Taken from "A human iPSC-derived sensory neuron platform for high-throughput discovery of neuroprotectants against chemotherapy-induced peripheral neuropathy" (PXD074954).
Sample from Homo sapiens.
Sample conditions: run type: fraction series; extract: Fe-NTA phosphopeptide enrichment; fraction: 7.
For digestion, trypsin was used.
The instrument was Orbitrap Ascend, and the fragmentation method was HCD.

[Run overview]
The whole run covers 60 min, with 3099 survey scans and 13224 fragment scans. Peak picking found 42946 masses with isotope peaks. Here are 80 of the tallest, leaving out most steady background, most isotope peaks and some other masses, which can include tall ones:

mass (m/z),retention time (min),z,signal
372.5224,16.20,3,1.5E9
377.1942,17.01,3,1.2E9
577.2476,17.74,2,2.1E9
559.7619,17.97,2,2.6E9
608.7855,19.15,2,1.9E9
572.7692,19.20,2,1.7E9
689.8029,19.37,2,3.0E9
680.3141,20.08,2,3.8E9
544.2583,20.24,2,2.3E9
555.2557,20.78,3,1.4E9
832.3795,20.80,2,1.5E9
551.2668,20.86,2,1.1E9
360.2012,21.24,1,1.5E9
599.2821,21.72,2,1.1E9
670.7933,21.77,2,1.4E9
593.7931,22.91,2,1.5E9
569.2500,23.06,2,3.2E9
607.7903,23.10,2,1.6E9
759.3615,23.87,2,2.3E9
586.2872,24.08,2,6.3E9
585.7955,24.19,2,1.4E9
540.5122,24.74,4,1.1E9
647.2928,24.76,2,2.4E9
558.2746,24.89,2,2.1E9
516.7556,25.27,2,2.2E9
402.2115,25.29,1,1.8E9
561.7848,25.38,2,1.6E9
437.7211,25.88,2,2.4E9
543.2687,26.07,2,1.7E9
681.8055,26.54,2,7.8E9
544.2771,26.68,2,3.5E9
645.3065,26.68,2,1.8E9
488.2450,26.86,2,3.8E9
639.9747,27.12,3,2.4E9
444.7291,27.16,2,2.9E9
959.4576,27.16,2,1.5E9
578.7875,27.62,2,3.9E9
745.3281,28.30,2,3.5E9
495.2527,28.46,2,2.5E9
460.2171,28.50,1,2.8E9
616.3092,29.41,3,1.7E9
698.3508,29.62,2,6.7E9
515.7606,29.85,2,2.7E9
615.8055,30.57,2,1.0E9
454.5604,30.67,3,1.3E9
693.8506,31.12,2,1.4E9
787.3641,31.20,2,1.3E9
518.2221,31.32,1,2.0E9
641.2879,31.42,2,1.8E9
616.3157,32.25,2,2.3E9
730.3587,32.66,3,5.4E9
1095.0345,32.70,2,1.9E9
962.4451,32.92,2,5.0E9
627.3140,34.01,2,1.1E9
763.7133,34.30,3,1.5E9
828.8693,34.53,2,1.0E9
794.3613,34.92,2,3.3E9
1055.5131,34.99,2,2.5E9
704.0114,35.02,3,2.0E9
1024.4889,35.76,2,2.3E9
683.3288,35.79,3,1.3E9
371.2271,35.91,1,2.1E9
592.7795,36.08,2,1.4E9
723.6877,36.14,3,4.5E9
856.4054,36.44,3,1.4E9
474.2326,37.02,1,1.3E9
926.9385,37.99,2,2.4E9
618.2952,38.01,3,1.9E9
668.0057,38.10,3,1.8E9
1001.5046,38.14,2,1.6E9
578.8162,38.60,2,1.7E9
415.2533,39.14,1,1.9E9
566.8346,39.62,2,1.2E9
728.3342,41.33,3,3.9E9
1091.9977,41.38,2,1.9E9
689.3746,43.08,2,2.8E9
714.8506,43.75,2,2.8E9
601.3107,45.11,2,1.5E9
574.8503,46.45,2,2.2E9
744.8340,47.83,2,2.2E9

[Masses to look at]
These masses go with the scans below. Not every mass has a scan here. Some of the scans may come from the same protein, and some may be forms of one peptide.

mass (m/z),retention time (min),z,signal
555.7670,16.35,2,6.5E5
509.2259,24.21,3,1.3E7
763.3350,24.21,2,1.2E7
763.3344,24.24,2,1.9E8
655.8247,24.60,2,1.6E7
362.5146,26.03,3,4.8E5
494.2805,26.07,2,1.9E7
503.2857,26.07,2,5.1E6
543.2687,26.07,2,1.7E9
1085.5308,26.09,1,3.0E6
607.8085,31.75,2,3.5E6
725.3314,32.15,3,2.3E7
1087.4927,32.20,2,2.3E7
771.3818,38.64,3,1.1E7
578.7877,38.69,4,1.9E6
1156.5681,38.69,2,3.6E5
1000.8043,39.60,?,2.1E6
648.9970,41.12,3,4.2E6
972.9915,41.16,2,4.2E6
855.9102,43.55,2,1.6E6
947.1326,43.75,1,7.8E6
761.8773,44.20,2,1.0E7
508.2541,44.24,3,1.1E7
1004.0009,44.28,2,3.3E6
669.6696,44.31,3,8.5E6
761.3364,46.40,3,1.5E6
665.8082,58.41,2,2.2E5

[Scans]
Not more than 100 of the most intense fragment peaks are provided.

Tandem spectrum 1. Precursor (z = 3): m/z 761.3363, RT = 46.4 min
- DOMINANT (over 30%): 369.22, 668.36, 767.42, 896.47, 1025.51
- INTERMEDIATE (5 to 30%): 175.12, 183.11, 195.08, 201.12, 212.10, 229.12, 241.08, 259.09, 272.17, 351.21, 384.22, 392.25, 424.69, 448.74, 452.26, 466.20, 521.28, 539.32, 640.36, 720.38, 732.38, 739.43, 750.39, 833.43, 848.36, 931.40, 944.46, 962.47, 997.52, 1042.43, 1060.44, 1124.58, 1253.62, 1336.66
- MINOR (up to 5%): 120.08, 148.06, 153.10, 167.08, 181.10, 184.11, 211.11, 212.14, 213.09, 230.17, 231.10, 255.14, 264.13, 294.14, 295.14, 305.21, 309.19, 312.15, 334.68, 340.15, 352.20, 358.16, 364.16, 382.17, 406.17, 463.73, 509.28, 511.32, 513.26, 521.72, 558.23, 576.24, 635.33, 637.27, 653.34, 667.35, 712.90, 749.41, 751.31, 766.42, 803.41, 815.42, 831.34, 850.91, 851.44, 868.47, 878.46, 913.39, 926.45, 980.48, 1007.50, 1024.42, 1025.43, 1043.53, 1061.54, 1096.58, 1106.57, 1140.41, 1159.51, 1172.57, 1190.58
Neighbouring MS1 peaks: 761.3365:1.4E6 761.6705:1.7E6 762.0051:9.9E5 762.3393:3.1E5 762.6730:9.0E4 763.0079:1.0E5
Fragment matches: 175.12 is y1 +R, 272.17 is y2 +P, 369.22 is y3 +P, 637.27 is y5 +ST[+79.9663], 751.31 is y6 +N, 848.36 is y7 +P, 424.69 is y7++, 392.25 is b1 +[+304.2071]-S, 539.32 is b2 +F, 668.36 is b3 +E, 767.42 is b4 +V, 896.47 is b5 +E, 1025.51 is b6 +E, 1124.58 is b7 +V, 1253.62 is b8 +E, 255.14 is y2-NH3, 351.21 is y3-H2O, 352.20 is y3-NH3, 452.26 is y4-H3PO4, 653.34 is y6-H3PO4, 750.39 is y7-H3PO4, 831.34 is y7-NH3, 931.40 is y8-H3PO4, 466.20 is y8-H3PO4++, 1060.44 is y9-H3PO4, 1140.41 is y9-H2O, 1159.51 is y10-H3PO4, 749.41 is b4-H2O, 878.46 is b5-H2O, 1007.50 is b6-H2O, 1106.57 is b7-H2O, 1336.66 is b9-H3PO4, 511.32 is a2, 640.36 is a3, 739.43 is a4, 868.47 is a5, 997.52 is a6, 1096.58 is a7, 184.11 is int(PN-CO), 201.12 is int(EV-CO), 211.11 is int(EV-H2O), 212.10 is int(PN), 229.12 is int(EV), 231.10 is int(EE-CO), 241.08 is int(EE-H2O), 259.09 is int(EE), 340.15 is int(EVE-H2O), 358.16 is int(EVE), 120.08 is F immonium, 305.21 is whole tag
Leading candidate: [+304.2071]-SFEVEEVET[+79.9663]PNST[+79.9663]PPR
Certainty: 95%

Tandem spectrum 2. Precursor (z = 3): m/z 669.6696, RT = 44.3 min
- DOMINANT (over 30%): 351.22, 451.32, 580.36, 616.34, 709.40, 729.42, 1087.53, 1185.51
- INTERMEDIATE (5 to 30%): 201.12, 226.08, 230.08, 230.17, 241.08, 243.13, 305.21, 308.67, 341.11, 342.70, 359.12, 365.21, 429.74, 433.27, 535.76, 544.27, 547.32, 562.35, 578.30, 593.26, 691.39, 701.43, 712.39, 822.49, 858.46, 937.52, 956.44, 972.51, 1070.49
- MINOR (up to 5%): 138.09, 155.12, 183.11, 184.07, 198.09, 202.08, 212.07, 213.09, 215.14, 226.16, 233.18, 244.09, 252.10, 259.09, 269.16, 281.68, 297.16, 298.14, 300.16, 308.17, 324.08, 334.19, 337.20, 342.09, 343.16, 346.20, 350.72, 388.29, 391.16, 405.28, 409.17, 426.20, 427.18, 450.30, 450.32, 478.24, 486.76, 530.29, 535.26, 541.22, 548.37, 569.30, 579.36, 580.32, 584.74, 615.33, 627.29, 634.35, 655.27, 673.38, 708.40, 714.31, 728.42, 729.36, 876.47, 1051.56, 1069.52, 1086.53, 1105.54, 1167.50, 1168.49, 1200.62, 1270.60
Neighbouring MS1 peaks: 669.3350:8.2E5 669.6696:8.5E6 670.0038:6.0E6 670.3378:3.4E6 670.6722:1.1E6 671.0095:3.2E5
Fragment matches: 451.32 is y1 +K[+304.2071], 226.16 is y1++, 580.36 is y2 +E, 709.40 is y3 +E, 822.49 is y4 +I, 937.52 is y5 +D, 1051.56 is y6 +N, 433.27 is b1 +[+304.2071]-Q, 547.32 is b2 +N, 714.31 is b3 +S[+79.9663], 956.44 is b5 +IE, 1070.49 is b6 +N, 1185.51 is b7 +D, 562.35 is y2-H2O, 281.68 is y2-H2O++, 691.39 is y3-H2O, 346.20 is y3-H2O++, 530.29 is b2-NH3, 616.34 is b3-H3PO4, 729.42 is b4-H3PO4, 858.46 is b5-H3PO4, 972.51 is b6-H3PO4, 1087.53 is b7-H3PO4, 1167.50 is b7-H2O, 1168.49 is b7-NH3, 1200.62 is b8-H3PO4, 405.28 is a1, 202.08 is int(ND-CO), 215.14 is int(IE-CO), 226.08 is int(EN-H2O), 230.08 is int(ND), 241.08 is int(EE-H2O), 243.13 is int(IE), 244.09 is int(EN), 259.09 is int(EE), 341.11 is int(END-H2O), 343.16 is int(NDI), 359.12 is int(END), 305.21 is whole tag
Leading candidate: [+304.2071]-QNS[+79.9663]IENDIEEK[+304.2071]
Certainty: 99%

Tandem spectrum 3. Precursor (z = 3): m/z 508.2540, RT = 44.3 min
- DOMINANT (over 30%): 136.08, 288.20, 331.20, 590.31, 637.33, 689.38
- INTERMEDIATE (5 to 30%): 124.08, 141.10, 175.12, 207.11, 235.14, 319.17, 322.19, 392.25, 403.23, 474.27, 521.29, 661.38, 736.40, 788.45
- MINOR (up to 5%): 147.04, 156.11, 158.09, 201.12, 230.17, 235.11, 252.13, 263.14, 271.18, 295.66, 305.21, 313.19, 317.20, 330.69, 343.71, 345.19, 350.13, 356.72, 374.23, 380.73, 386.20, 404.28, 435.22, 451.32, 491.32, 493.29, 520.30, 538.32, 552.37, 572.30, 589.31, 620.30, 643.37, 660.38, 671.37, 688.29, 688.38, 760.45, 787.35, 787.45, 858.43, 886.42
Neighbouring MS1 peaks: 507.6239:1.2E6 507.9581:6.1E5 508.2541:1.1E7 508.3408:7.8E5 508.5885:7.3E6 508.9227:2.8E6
Fragment matches: 175.12 is y1 +R, 288.20 is y2 +I, 403.23 is y3 +D, 474.27 is y4 +A, 637.33 is y5 +Y, 319.17 is y5++, 736.40 is y6 +V, 392.25 is b1 +[+304.2071]-S, 521.29 is b2 +E, 688.29 is b3 +S[+79.9663], 787.35 is b4 +V, 886.42 is b5 +V, 158.09 is y1-NH3, 271.18 is y2-NH3, 386.20 is y3-NH3, 620.30 is y5-NH3, 590.31 is b3-H3PO4, 689.38 is b4-H3PO4, 788.45 is b5-H3PO4, 493.29 is a2, 858.43 is a5, 207.11 is int(YA-CO), 235.11 is int(YA), 235.14 is int(VY-CO), 263.14 is int(VY), 350.13 is int(YAD), 136.08 is Y immonium, 305.21 is whole tag
Leading candidate: [+304.2071]-SES[+79.9663]VVYADIR
Certainty: 99%

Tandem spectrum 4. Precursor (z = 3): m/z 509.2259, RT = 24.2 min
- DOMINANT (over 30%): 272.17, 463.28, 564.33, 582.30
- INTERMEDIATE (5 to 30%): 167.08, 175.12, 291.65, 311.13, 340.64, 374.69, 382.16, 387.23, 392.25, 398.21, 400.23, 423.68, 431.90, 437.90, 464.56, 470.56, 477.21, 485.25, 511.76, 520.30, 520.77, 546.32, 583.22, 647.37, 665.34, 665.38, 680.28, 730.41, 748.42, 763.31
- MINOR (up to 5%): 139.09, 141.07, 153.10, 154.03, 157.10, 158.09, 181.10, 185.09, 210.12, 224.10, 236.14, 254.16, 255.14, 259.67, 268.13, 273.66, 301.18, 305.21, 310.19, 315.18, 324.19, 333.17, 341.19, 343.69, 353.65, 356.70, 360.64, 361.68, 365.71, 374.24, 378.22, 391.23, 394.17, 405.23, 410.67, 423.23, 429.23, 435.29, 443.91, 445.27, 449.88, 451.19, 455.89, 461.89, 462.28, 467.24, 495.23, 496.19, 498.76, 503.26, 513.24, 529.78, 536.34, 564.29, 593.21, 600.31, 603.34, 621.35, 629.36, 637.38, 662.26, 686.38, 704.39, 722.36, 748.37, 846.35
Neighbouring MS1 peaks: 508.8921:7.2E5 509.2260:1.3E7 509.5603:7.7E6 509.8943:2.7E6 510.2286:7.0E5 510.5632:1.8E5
Fragment matches: 175.12 is y1 +R, 272.17 is y2 +P, 496.19 is y4 +GS[+79.9663], 583.22 is y5 +S, 680.28 is y6 +P, 340.64 is y6++, 392.25 is b1 +[+304.2071]-S, 463.28 is b2 +A, 564.33 is b3 +T, 665.38 is b4 +T, 158.09 is y1-NH3, 254.16 is y2-H2O, 255.14 is y2-NH3, 341.19 is y3-H3PO4, 398.21 is y4-H3PO4, 485.25 is y5-H3PO4, 582.30 is y6-H3PO4, 662.26 is y6-H2O, 291.65 is y6-H3PO4++, 763.31 is y7-H3PO4, 382.16 is y7-H3PO4++, 445.27 is b2-H2O, 546.32 is b3-H2O, 647.37 is b4-H2O, 748.42 is b5-H3PO4, 435.29 is a2, 536.34 is a3, 637.38 is a4, 157.10 is int(PS-CO), 167.08 is int(PS-H2O), 185.09 is int(PS), 305.21 is whole tag
Leading candidate: [+304.2071]-SATTT[+79.9663]PSGS[+79.9663]PR
Certainty: 99%

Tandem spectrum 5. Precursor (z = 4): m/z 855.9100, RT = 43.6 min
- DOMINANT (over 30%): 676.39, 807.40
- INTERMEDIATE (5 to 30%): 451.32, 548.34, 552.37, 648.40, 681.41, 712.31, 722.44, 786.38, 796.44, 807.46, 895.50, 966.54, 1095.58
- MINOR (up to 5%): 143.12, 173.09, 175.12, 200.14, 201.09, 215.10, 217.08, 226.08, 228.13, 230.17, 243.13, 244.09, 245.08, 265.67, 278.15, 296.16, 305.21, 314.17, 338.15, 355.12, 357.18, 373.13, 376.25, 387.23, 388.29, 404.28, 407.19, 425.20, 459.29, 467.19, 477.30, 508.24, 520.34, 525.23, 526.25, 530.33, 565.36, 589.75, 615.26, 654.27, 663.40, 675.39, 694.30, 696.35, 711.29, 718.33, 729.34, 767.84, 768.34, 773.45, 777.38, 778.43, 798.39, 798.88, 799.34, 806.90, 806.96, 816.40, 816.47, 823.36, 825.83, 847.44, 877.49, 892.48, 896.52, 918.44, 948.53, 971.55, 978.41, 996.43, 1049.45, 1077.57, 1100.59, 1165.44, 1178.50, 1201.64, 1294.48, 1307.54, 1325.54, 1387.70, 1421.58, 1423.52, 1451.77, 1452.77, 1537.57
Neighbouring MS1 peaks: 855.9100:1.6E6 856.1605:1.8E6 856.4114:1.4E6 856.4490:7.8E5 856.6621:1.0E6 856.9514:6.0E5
Fragment matches: 451.32 is y1 +K[+304.2071], 552.37 is y2 +T, 681.41 is y3 +E, 796.44 is y4 +D, 895.50 is y5 +V, 966.54 is y6 +A, 1095.58 is y7 +E, 376.25 is b1 +[+304.2071]-A, 477.30 is b2 +T, 548.34 is b3 +A, 676.39 is b4 +Q, 773.45 is b5 +P, 971.55 is b7 +PT, 1100.59 is b8 +E, 1201.64 is b9 +T, 1387.70 is b11 +GE, 663.40 is y3-H2O, 778.43 is y4-H2O, 877.49 is y5-H2O, 948.53 is y6-H2O, 1077.57 is y7-H2O, 459.29 is b2-H2O, 530.33 is b3-H2O, 520.34 is a3, 648.40 is a4, 173.09 is int(TA), 200.14 is int(NI-CO), 201.09 is int(AE), 215.10 is int(VD), 217.08 is int(ES), 226.08 is int(EN-H2O), 228.13 is int(NI), 243.13 is int(IE), 244.09 is int(EN), 245.08 is int(DE), 278.15 is int(PPT-H2O), 296.16 is int(PPT), 314.17 is int(IEA), 355.12 is int(EEN-H2O), 357.18 is int(ENI), 373.13 is int(EEN), 425.20 is int(PPTE), 526.25 is int(PPTET), 615.26 is int(PTETGE), 305.21 is whole tag
Leading candidate: [+304.2071]-ATAQPPTETGESS[+79.9663]QAEENIEAVDETK[+304.2071]
Certainty: 50%
Other contenders: [+304.2071]-ATAQPPTETGES[+79.9663]SQAEENIEAVDETK[+304.2071] 45%

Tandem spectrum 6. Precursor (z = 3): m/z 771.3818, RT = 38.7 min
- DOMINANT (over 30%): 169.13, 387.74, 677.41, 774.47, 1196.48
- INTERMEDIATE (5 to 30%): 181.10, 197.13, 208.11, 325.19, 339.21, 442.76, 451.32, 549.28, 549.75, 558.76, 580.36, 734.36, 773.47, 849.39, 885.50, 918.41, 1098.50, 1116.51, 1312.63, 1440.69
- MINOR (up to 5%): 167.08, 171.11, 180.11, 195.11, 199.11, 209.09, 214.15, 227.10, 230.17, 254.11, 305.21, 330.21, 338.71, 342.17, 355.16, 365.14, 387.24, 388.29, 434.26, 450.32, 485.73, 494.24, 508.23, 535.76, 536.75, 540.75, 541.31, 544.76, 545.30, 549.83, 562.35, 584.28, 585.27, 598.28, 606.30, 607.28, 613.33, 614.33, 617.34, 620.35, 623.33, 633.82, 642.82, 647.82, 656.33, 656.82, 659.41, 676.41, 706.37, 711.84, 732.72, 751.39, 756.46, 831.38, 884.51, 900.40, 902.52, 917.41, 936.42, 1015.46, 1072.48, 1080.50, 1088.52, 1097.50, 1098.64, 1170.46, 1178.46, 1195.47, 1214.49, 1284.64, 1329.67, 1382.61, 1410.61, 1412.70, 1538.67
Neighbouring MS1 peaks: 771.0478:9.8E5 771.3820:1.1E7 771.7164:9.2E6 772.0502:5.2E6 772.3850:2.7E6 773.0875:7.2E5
Fragment matches: 451.32 is y1 +K[+304.2071], 580.36 is y2 +E, 677.41 is y3 +P, 339.21 is y3++, 774.47 is y4 +P, 387.74 is y4++, 902.52 is y5 +Q, 1098.64 is y7 +PV, 549.83 is y7++, 434.26 is b1 +[+304.2071]-E, 549.28 is b2 +D, 606.30 is b3 +G, 734.36 is b4 +Q, 849.39 is b5 +D, 1214.49 is b8 +S[+79.9663]PT, 1410.61 is b10 +PV, 1538.67 is b11 +Q, 562.35 is y2-H2O, 659.41 is y3-H2O, 330.21 is y3-H2O++, 756.46 is y4-H2O, 884.51 is y5-H2O, 885.50 is y5-NH3, 442.76 is y5-H2O++, 541.31 is y7-NH3++, 831.38 is b5-H2O, 918.41 is b6-H3PO4, 1015.46 is b7-H3PO4, 1116.51 is b8-H3PO4, 1196.48 is b8-H2O, 1312.63 is b10-H3PO4, 1440.69 is b11-H3PO4, 706.37 is a4, 1382.61 is a10, 169.13 is int(PV-CO), 171.11 is int(PT-CO), 181.10 is int(PT-H2O), 195.11 is int(PP), 197.13 is int(PV), 199.11 is int(PT), 209.09 is int(PE-H2O), 227.10 is int(PE), 325.19 is int(PVQ), 305.21 is whole tag
Leading candidate: [+304.2071]-EDGQDS[+79.9663]PTPVQPPEK[+304.2071]
Certainty: 90%
Other contenders: [+304.2071]-EDGQDSPT[+79.9663]PVQPPEK[+304.2071] 5%

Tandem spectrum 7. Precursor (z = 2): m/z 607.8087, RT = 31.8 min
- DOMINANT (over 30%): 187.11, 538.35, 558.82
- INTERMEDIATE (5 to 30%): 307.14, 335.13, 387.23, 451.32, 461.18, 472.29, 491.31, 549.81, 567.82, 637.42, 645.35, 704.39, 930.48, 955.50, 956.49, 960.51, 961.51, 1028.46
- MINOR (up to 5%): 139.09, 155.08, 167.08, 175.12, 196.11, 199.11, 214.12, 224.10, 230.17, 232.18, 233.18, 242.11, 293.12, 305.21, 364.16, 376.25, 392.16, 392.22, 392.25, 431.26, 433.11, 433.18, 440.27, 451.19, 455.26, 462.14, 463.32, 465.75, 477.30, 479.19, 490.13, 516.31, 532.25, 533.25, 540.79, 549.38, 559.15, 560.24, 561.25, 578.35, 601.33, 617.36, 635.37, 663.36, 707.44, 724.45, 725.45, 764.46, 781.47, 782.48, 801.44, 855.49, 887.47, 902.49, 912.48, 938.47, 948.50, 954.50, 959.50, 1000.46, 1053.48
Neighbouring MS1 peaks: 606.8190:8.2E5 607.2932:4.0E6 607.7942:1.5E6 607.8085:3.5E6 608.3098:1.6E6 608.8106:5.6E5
Fragment matches: 175.12 is y1 +R, 472.29 is y4 +PLS, 601.33 is y5 +E, 376.25 is b1 +[+304.2071]-A, 455.26 is y4-NH3, 516.31 is b3-H3PO4, 645.35 is b4-H3PO4, 855.49 is b6-H3PO4, 558.82 is prec-H3PO4++, 305.21 is whole tag
Leading candidate: [+304.2071]-AAS[+79.9663]EPLSR
Certainty: 80%
Other contenders: something unlisted 20%

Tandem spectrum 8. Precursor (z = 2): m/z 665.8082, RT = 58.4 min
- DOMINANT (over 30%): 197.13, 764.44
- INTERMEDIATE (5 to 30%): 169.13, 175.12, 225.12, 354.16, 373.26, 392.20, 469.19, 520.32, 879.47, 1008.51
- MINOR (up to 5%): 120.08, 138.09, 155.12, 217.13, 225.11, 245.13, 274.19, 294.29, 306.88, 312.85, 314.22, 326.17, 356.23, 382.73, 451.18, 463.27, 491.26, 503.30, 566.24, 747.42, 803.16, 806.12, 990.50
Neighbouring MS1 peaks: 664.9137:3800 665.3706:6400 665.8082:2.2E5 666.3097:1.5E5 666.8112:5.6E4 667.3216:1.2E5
Fragment matches: 175.12 is y1 +R, 274.19 is y2 +V, 373.26 is y3 +V, 520.32 is y4 +F, 764.44 is y6 +PF, 382.73 is y6++, 879.47 is y7 +D, 1008.51 is y8 +E, 356.23 is y3-NH3, 503.30 is y4-NH3, 747.42 is y6-NH3, 990.50 is y8-H2O, 225.12 is b2-H3PO4, 354.16 is b3-H3PO4, 469.19 is b4-H3PO4, 566.24 is b5-H3PO4, 217.13 is int(PF-CO), 245.13 is int(PF), 392.20 is int(PFF), 491.26 is int(PFFV), 120.08 is F immonium
Leading candidate: [+42.0106]-S[+79.9663]LEDPFFVVR
Certainty: 99%

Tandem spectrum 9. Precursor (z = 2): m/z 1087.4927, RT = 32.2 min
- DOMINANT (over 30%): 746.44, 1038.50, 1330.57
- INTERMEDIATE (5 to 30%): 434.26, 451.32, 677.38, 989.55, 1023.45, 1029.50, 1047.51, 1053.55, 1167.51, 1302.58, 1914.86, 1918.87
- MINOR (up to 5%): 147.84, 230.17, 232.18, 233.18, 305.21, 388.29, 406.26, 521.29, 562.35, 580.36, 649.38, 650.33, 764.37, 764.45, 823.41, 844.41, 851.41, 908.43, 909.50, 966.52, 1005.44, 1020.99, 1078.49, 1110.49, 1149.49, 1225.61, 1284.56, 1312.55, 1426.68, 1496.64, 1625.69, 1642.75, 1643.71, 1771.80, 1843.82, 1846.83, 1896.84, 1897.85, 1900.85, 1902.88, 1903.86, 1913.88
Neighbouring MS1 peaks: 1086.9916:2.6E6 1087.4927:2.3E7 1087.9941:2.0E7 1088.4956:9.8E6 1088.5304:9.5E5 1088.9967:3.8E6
Fragment matches: 451.32 is y1 +K[+304.2071], 580.36 is y2 +E, 844.41 is y4 +PS[+79.9663], 434.26 is b1 +[+304.2071]-E, 521.29 is b2 +S, 650.33 is b3 +E, 764.37 is b4 +N, 851.41 is b5 +S, 908.43 is b6 +G, 1023.45 is b7 +D, 1110.49 is b8 +S, 1167.51 is b9 +G, 1330.57 is b10 +Y, 562.35 is y2-H2O, 649.38 is y3-H3PO4, 746.44 is y4-H3PO4, 909.50 is y5-H3PO4, 966.52 is y6-H3PO4, 1053.55 is y7-H3PO4, 1225.61 is y9-H3PO4, 1426.68 is y11-H3PO4, 1642.75 is y13-H3PO4, 1005.44 is b7-H2O, 1149.49 is b9-H2O, 1312.55 is b10-H2O, 1496.64 is b12-H3PO4, 1625.69 is b13-H3PO4, 406.26 is a1, 823.41 is a5, 1302.58 is a10, 1038.50 is prec-H3PO4++, 1078.49 is prec-H2O++, 305.21 is whole tag
Leading candidate: [+304.2071]-ESENSGDSGYPS[+79.9663]EK[+304.2071]
Certainty: 99%

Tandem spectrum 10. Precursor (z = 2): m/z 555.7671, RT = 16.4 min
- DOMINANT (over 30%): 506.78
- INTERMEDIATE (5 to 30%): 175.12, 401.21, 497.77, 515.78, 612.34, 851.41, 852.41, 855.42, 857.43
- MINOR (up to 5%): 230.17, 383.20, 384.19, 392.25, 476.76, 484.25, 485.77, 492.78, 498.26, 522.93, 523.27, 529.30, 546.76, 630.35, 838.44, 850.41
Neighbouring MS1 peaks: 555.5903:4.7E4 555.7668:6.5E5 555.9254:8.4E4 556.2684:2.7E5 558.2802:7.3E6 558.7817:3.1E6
Fragment matches: nothing assigned
Leading candidate: unidentified

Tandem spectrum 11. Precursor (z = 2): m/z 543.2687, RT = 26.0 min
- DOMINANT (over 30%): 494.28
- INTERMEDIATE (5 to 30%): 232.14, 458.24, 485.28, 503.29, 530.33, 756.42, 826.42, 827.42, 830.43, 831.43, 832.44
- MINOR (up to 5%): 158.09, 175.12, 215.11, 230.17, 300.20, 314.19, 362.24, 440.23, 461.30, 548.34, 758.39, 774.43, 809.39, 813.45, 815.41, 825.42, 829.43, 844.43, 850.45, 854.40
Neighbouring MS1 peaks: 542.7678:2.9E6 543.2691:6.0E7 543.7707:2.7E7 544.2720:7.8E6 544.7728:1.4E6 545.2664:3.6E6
Fragment matches: 175.12 is y1 +R, 232.14 is y2 +G, 458.24 is y4 +PE, 362.24 is b1 +[+304.2071]-G, 461.30 is b2 +V, 854.40 is b5 +S[+79.9663]PE, 158.09 is y1-NH3, 215.11 is y2-NH3, 440.23 is y4-H2O, 530.33 is b3-H3PO4, 756.42 is b5-H3PO4, 494.28 is prec-H3PO4++
Leading candidate: [+304.2071]-GVS[+79.9663]PEGR
Certainty: 99%

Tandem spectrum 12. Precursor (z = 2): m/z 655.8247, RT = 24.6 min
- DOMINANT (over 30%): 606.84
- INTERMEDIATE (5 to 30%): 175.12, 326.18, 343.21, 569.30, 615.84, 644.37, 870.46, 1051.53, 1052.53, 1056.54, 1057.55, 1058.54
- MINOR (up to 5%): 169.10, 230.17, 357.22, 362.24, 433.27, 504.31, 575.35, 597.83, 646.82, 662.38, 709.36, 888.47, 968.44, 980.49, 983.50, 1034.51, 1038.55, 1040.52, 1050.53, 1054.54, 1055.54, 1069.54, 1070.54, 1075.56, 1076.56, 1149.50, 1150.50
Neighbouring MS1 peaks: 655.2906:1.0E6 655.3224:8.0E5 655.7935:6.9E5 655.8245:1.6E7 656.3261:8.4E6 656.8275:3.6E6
Fragment matches: 175.12 is y1 +R, 343.21 is y3 +PA, 569.30 is y5 +PE, 362.24 is b1 +[+304.2071]-G, 433.27 is b2 +A, 504.31 is b3 +A, 575.35 is b4 +A, 968.44 is b7 +S[+79.9663]PE, 326.18 is y3-NH3, 709.36 is y7-H3PO4, 644.37 is b5-H3PO4, 870.46 is b7-H3PO4, 1038.55 is b9-H3PO4, 606.84 is prec-H3PO4++, 646.82 is prec-H2O++, 169.10 is int(PA)
Leading candidate: [+304.2071]-GAAAS[+79.9663]PEPAR
Certainty: 99%

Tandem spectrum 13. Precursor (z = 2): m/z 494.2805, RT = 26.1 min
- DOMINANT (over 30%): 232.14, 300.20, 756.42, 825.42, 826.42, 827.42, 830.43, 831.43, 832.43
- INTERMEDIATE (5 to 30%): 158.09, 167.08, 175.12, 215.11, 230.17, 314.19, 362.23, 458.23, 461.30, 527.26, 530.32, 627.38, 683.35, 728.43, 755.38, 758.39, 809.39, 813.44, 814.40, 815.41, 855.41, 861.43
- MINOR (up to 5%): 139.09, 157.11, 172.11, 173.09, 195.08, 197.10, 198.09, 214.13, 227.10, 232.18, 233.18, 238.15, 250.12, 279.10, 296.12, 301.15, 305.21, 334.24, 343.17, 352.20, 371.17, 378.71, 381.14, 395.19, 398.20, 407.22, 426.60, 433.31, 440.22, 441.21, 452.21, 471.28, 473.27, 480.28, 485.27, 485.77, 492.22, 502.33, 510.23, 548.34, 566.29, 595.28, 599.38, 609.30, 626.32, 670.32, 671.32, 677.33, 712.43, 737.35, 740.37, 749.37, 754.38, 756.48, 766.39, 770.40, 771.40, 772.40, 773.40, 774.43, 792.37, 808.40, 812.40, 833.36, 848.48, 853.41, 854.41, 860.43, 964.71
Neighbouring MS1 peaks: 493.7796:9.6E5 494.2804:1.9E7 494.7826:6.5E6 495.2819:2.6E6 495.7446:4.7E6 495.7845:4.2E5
Against scan 11, this peptide measures about 97.98 Da lighter. Shared peaks include that scan's b1, b2, y1, y2 and y4. Shifted by that mass: that scan's b5 to 756.42.
Fragment matches: 175.12 is y1 +R, 232.14 is y2 +G, 458.23 is y4 +PE, 527.26 is y5 +S[-18.0106], 626.32 is y6 +V, 362.23 is b1 +[+304.2071]-G, 461.30 is b2 +V, 530.32 is b3 +S[-18.0106], 627.38 is b4 +P, 756.42 is b5 +E, 813.44 is b6 +G, 157.11 is y1-H2O, 158.09 is y1-NH3, 214.13 is y2-H2O, 215.11 is y2-NH3, 343.17 is y3-H2O, 440.22 is y4-H2O, 441.21 is y4-NH3, 510.23 is y5-NH3, 609.30 is y6-NH3, 334.24 is a1, 433.31 is a2, 502.33 is a3, 599.38 is a4, 728.43 is a5, 485.27 is prec-H2O++, 485.77 is prec-NH3++, 296.12 is int(S[-18.0106]PE), 395.19 is int(VS[-18.0106]PE), 305.21 is whole tag
Leading candidate: [+304.2071]-GVS[-18.0106]PEGR
Certainty: 90%

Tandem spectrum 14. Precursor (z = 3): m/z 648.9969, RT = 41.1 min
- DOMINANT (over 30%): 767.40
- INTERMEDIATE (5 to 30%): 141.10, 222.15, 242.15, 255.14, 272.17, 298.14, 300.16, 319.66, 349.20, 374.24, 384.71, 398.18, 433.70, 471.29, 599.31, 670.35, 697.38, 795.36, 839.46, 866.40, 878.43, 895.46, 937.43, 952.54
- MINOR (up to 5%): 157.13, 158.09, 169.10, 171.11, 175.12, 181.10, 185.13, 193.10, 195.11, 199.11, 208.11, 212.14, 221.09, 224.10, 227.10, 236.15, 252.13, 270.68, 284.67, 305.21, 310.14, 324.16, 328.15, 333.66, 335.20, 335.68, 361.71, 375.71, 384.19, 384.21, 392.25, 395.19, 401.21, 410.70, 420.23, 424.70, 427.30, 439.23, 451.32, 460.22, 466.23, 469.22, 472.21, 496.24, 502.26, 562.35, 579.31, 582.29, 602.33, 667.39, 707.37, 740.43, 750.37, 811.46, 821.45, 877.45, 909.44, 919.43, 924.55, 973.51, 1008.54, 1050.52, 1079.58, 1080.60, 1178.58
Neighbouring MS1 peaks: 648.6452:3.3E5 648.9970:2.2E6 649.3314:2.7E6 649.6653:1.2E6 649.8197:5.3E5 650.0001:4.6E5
Fragment matches: 175.12 is y1 +R, 272.17 is y2 +P, 401.21 is y3 +E, 502.26 is y4 +T, 599.31 is y5 +P, 300.16 is y5++, 670.35 is y6 +A, 335.68 is y6++, 767.40 is y7 +P, 384.21 is y7++, 895.46 is y8 +Q, 1008.54 is y9 +L, 1079.58 is y10 +A, 472.21 is b1 +[+304.2071]-S[+79.9663], 795.36 is b4 +PPE, 866.40 is b5 +A, 937.43 is b6 +A, 1050.52 is b7 +L, 1178.58 is b8 +Q, 158.09 is y1-NH3, 255.14 is y2-NH3, 384.19 is y3-NH3, 582.29 is y5-NH3, 750.37 is y7-NH3, 877.45 is y8-H2O, 878.43 is y8-NH3, 439.23 is y8-H2O++, 471.29 is b2-H3PO4, 697.38 is b4-H3PO4, 839.46 is b6-H3PO4, 919.43 is b6-H2O, 952.54 is b7-H3PO4, 1080.60 is b8-H3PO4, 909.44 is a6, 141.10 is int(PA-CO), 157.13 is int(AL-CO), 169.10 is int(PA), 171.11 is int(PT-CO), 181.10 is int(PT-H2O), 185.13 is int(AL), 195.11 is int(PP), 199.11 is int(PT), 227.10 is int(PE), 242.15 is int(LQ), 298.14 is int(PEA), 310.14 is int(PTE-H2O), 324.16 is int(PPE), 328.15 is int(PTE), 395.19 is int(PPEA), 466.23 is int(PPEAA), 496.24 is int(PAPTE), 579.31 is int(PPEAAL), 305.21 is whole tag
Leading candidate: [+304.2071]-S[+79.9663]PPEAALQPAPTEPR
Certainty: 99%

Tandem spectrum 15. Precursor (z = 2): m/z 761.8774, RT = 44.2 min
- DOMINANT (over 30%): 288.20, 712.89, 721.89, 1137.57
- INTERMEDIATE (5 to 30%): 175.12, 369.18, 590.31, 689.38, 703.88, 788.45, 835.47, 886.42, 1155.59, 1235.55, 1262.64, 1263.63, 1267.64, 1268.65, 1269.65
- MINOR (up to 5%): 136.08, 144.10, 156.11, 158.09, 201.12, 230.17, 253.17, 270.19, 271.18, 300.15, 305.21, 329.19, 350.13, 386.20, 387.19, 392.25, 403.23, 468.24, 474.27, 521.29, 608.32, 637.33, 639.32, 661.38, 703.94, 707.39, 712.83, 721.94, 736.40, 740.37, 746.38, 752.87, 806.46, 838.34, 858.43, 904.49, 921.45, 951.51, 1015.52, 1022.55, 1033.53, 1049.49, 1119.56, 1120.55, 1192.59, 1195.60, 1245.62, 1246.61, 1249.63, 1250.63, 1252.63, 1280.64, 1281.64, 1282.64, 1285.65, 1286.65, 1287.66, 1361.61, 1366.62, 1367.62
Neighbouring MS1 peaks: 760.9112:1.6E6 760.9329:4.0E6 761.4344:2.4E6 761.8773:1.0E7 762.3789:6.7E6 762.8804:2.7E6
The same neutral mass as scan 3, at another charge and at about the same time. Recurring here: scan 3's b2, b5, y1, y2, y3, y4, y5 and y6.
Fragment matches: 175.12 is y1 +R, 288.20 is y2 +I, 403.23 is y3 +D, 474.27 is y4 +A, 637.33 is y5 +Y, 736.40 is y6 +V, 835.47 is y7 +V, 392.25 is b1 +[+304.2071]-S, 521.29 is b2 +E, 886.42 is b5 +S[+79.9663]VV, 1049.49 is b6 +Y, 1235.55 is b8 +AD, 158.09 is y1-NH3, 270.19 is y2-H2O, 271.18 is y2-NH3, 386.20 is y3-NH3, 904.49 is y8-H3PO4, 1033.53 is y9-H3PO4, 590.31 is b3-H3PO4, 689.38 is b4-H3PO4, 788.45 is b5-H3PO4, 951.51 is b6-H3PO4, 1022.55 is b7-H3PO4, 1137.57 is b8-H3PO4, 858.43 is a5, 712.89 is prec-H3PO4++, 752.87 is prec-H2O++, 300.15 is int(ADI), 350.13 is int(YAD), 136.08 is Y immonium, 305.21 is whole tag
Leading candidate: [+304.2071]-SES[+79.9663]VVYADIR
Certainty: 99%

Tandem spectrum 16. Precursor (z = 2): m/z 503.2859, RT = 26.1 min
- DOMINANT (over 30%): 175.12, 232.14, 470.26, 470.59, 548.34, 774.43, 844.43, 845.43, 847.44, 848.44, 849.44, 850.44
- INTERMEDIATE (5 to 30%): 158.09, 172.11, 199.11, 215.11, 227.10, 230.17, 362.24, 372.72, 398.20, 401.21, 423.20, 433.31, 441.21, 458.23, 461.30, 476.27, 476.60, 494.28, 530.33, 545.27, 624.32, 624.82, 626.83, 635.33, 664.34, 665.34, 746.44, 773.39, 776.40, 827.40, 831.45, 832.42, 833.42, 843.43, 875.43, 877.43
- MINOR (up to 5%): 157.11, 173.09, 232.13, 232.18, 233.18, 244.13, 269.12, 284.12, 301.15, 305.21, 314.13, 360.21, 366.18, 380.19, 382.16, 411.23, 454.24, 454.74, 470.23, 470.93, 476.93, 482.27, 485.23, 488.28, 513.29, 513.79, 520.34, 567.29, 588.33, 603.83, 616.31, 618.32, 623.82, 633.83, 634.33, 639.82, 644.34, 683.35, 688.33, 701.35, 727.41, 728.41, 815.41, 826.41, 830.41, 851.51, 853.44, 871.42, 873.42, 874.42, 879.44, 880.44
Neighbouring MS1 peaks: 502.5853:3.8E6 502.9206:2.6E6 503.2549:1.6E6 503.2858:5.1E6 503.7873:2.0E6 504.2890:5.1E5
Relative to scan 13, this peptide measures about 18.01 Da heavier. Shared peaks include scan 13's b1, b2, y1, y2 and y4. Moved by the same mass: that scan's b3 to 548.34, b5 to 774.43, b6 to 831.45, y5 to 545.27, y6 to 644.34.
Fragment matches: 175.12 is y1 +R, 232.14 is y2 +G, 458.23 is y4 +PE, 545.27 is y5 +S, 644.34 is y6 +V, 362.24 is b1 +[+304.2071]-G, 461.30 is b2 +V, 548.34 is b3 +S, 774.43 is b5 +PE, 831.45 is b6 +G, 157.11 is y1-H2O, 158.09 is y1-NH3, 215.11 is y2-NH3, 441.21 is y4-NH3, 530.33 is b3-H2O, 433.31 is a2, 520.34 is a3, 746.44 is a5, 494.28 is prec-H2O++, 284.12 is int(PEG), 314.13 is int(SPE), 305.21 is whole tag
Leading candidate: [+304.2071]-GVSPEGR
Certainty: 95%

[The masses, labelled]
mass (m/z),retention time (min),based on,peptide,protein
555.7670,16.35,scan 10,not assigned,-
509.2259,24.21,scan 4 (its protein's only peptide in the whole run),[+304.2071]-SATTT[+79.9663]PSGS[+79.9663]PR,AAK1 (rests on one peptide)
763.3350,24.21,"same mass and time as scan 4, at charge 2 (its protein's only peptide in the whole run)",[+304.2071]-SATTT[+79.9663]PSGS[+79.9663]PR,AAK1 (rests on one peptide)
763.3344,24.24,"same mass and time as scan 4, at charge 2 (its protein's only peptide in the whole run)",[+304.2071]-SATTT[+79.9663]PSGS[+79.9663]PR,AAK1 (rests on one peptide)
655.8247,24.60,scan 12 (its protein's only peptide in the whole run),[+304.2071]-GAAAS[+79.9663]PEPAR,MXRA7 (rests on one peptide)
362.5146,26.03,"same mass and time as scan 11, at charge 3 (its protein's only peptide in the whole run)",[+304.2071]-GVS[+79.9663]PEGR,AJM1 (rests on one peptide)
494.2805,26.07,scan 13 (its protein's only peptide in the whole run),[+304.2071]-GVS[-18.0106]PEGR,AJM1 (rests on one peptide)
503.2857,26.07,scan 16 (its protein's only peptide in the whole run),[+304.2071]-GVSPEGR,AJM1 (rests on one peptide)
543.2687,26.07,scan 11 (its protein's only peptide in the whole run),[+304.2071]-GVS[+79.9663]PEGR,AJM1 (rests on one peptide)
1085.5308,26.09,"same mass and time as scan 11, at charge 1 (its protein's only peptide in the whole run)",[+304.2071]-GVS[+79.9663]PEGR,AJM1 (rests on one peptide)
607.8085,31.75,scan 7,[+304.2071]-AAS[+79.9663]EPLSR (uncertain),"OSBP2, if the peptide is right"
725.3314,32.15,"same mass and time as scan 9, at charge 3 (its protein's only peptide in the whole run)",[+304.2071]-ESENSGDSGYPS[+79.9663]EK[+304.2071],EEF2K (rests on one peptide)
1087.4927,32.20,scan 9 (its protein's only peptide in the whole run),[+304.2071]-ESENSGDSGYPS[+79.9663]EK[+304.2071],EEF2K (rests on one peptide)
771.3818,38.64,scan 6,[+304.2071]-EDGQDS[+79.9663]PTPVQPPEK[+304.2071] (site uncertain),TXLNB
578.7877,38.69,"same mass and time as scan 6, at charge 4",[+304.2071]-EDGQDS[+79.9663]PTPVQPPEK[+304.2071] (site uncertain),TXLNB
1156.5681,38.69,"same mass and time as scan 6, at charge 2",[+304.2071]-EDGQDS[+79.9663]PTPVQPPEK[+304.2071] (site uncertain),TXLNB
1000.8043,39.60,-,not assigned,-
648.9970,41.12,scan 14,[+304.2071]-S[+79.9663]PPEAALQPAPTEPR,DNAAF2
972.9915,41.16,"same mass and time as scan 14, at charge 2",[+304.2071]-S[+79.9663]PPEAALQPAPTEPR,DNAAF2
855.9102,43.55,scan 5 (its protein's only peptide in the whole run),[+304.2071]-ATAQPPTETGESS[+79.9663]QAEENIEAVDETK[+304.2071] (site uncertain),GAP43 (rests on one peptide)
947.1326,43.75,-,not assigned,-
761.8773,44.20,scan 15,[+304.2071]-SES[+79.9663]VVYADIR,MPZL1
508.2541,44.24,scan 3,[+304.2071]-SES[+79.9663]VVYADIR,MPZL1
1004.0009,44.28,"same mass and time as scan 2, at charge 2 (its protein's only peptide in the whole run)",[+304.2071]-QNS[+79.9663]IENDIEEK[+304.2071],BPTF (rests on one peptide)
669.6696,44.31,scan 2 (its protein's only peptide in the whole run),[+304.2071]-QNS[+79.9663]IENDIEEK[+304.2071],BPTF (rests on one peptide)
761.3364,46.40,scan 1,[+304.2071]-SFEVEEVET[+79.9663]PNST[+79.9663]PPR,SEPTIN9
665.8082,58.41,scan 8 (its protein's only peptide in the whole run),[+42.0106]-S[+79.9663]LEDPFFVVR,STX10 (rests on one peptide)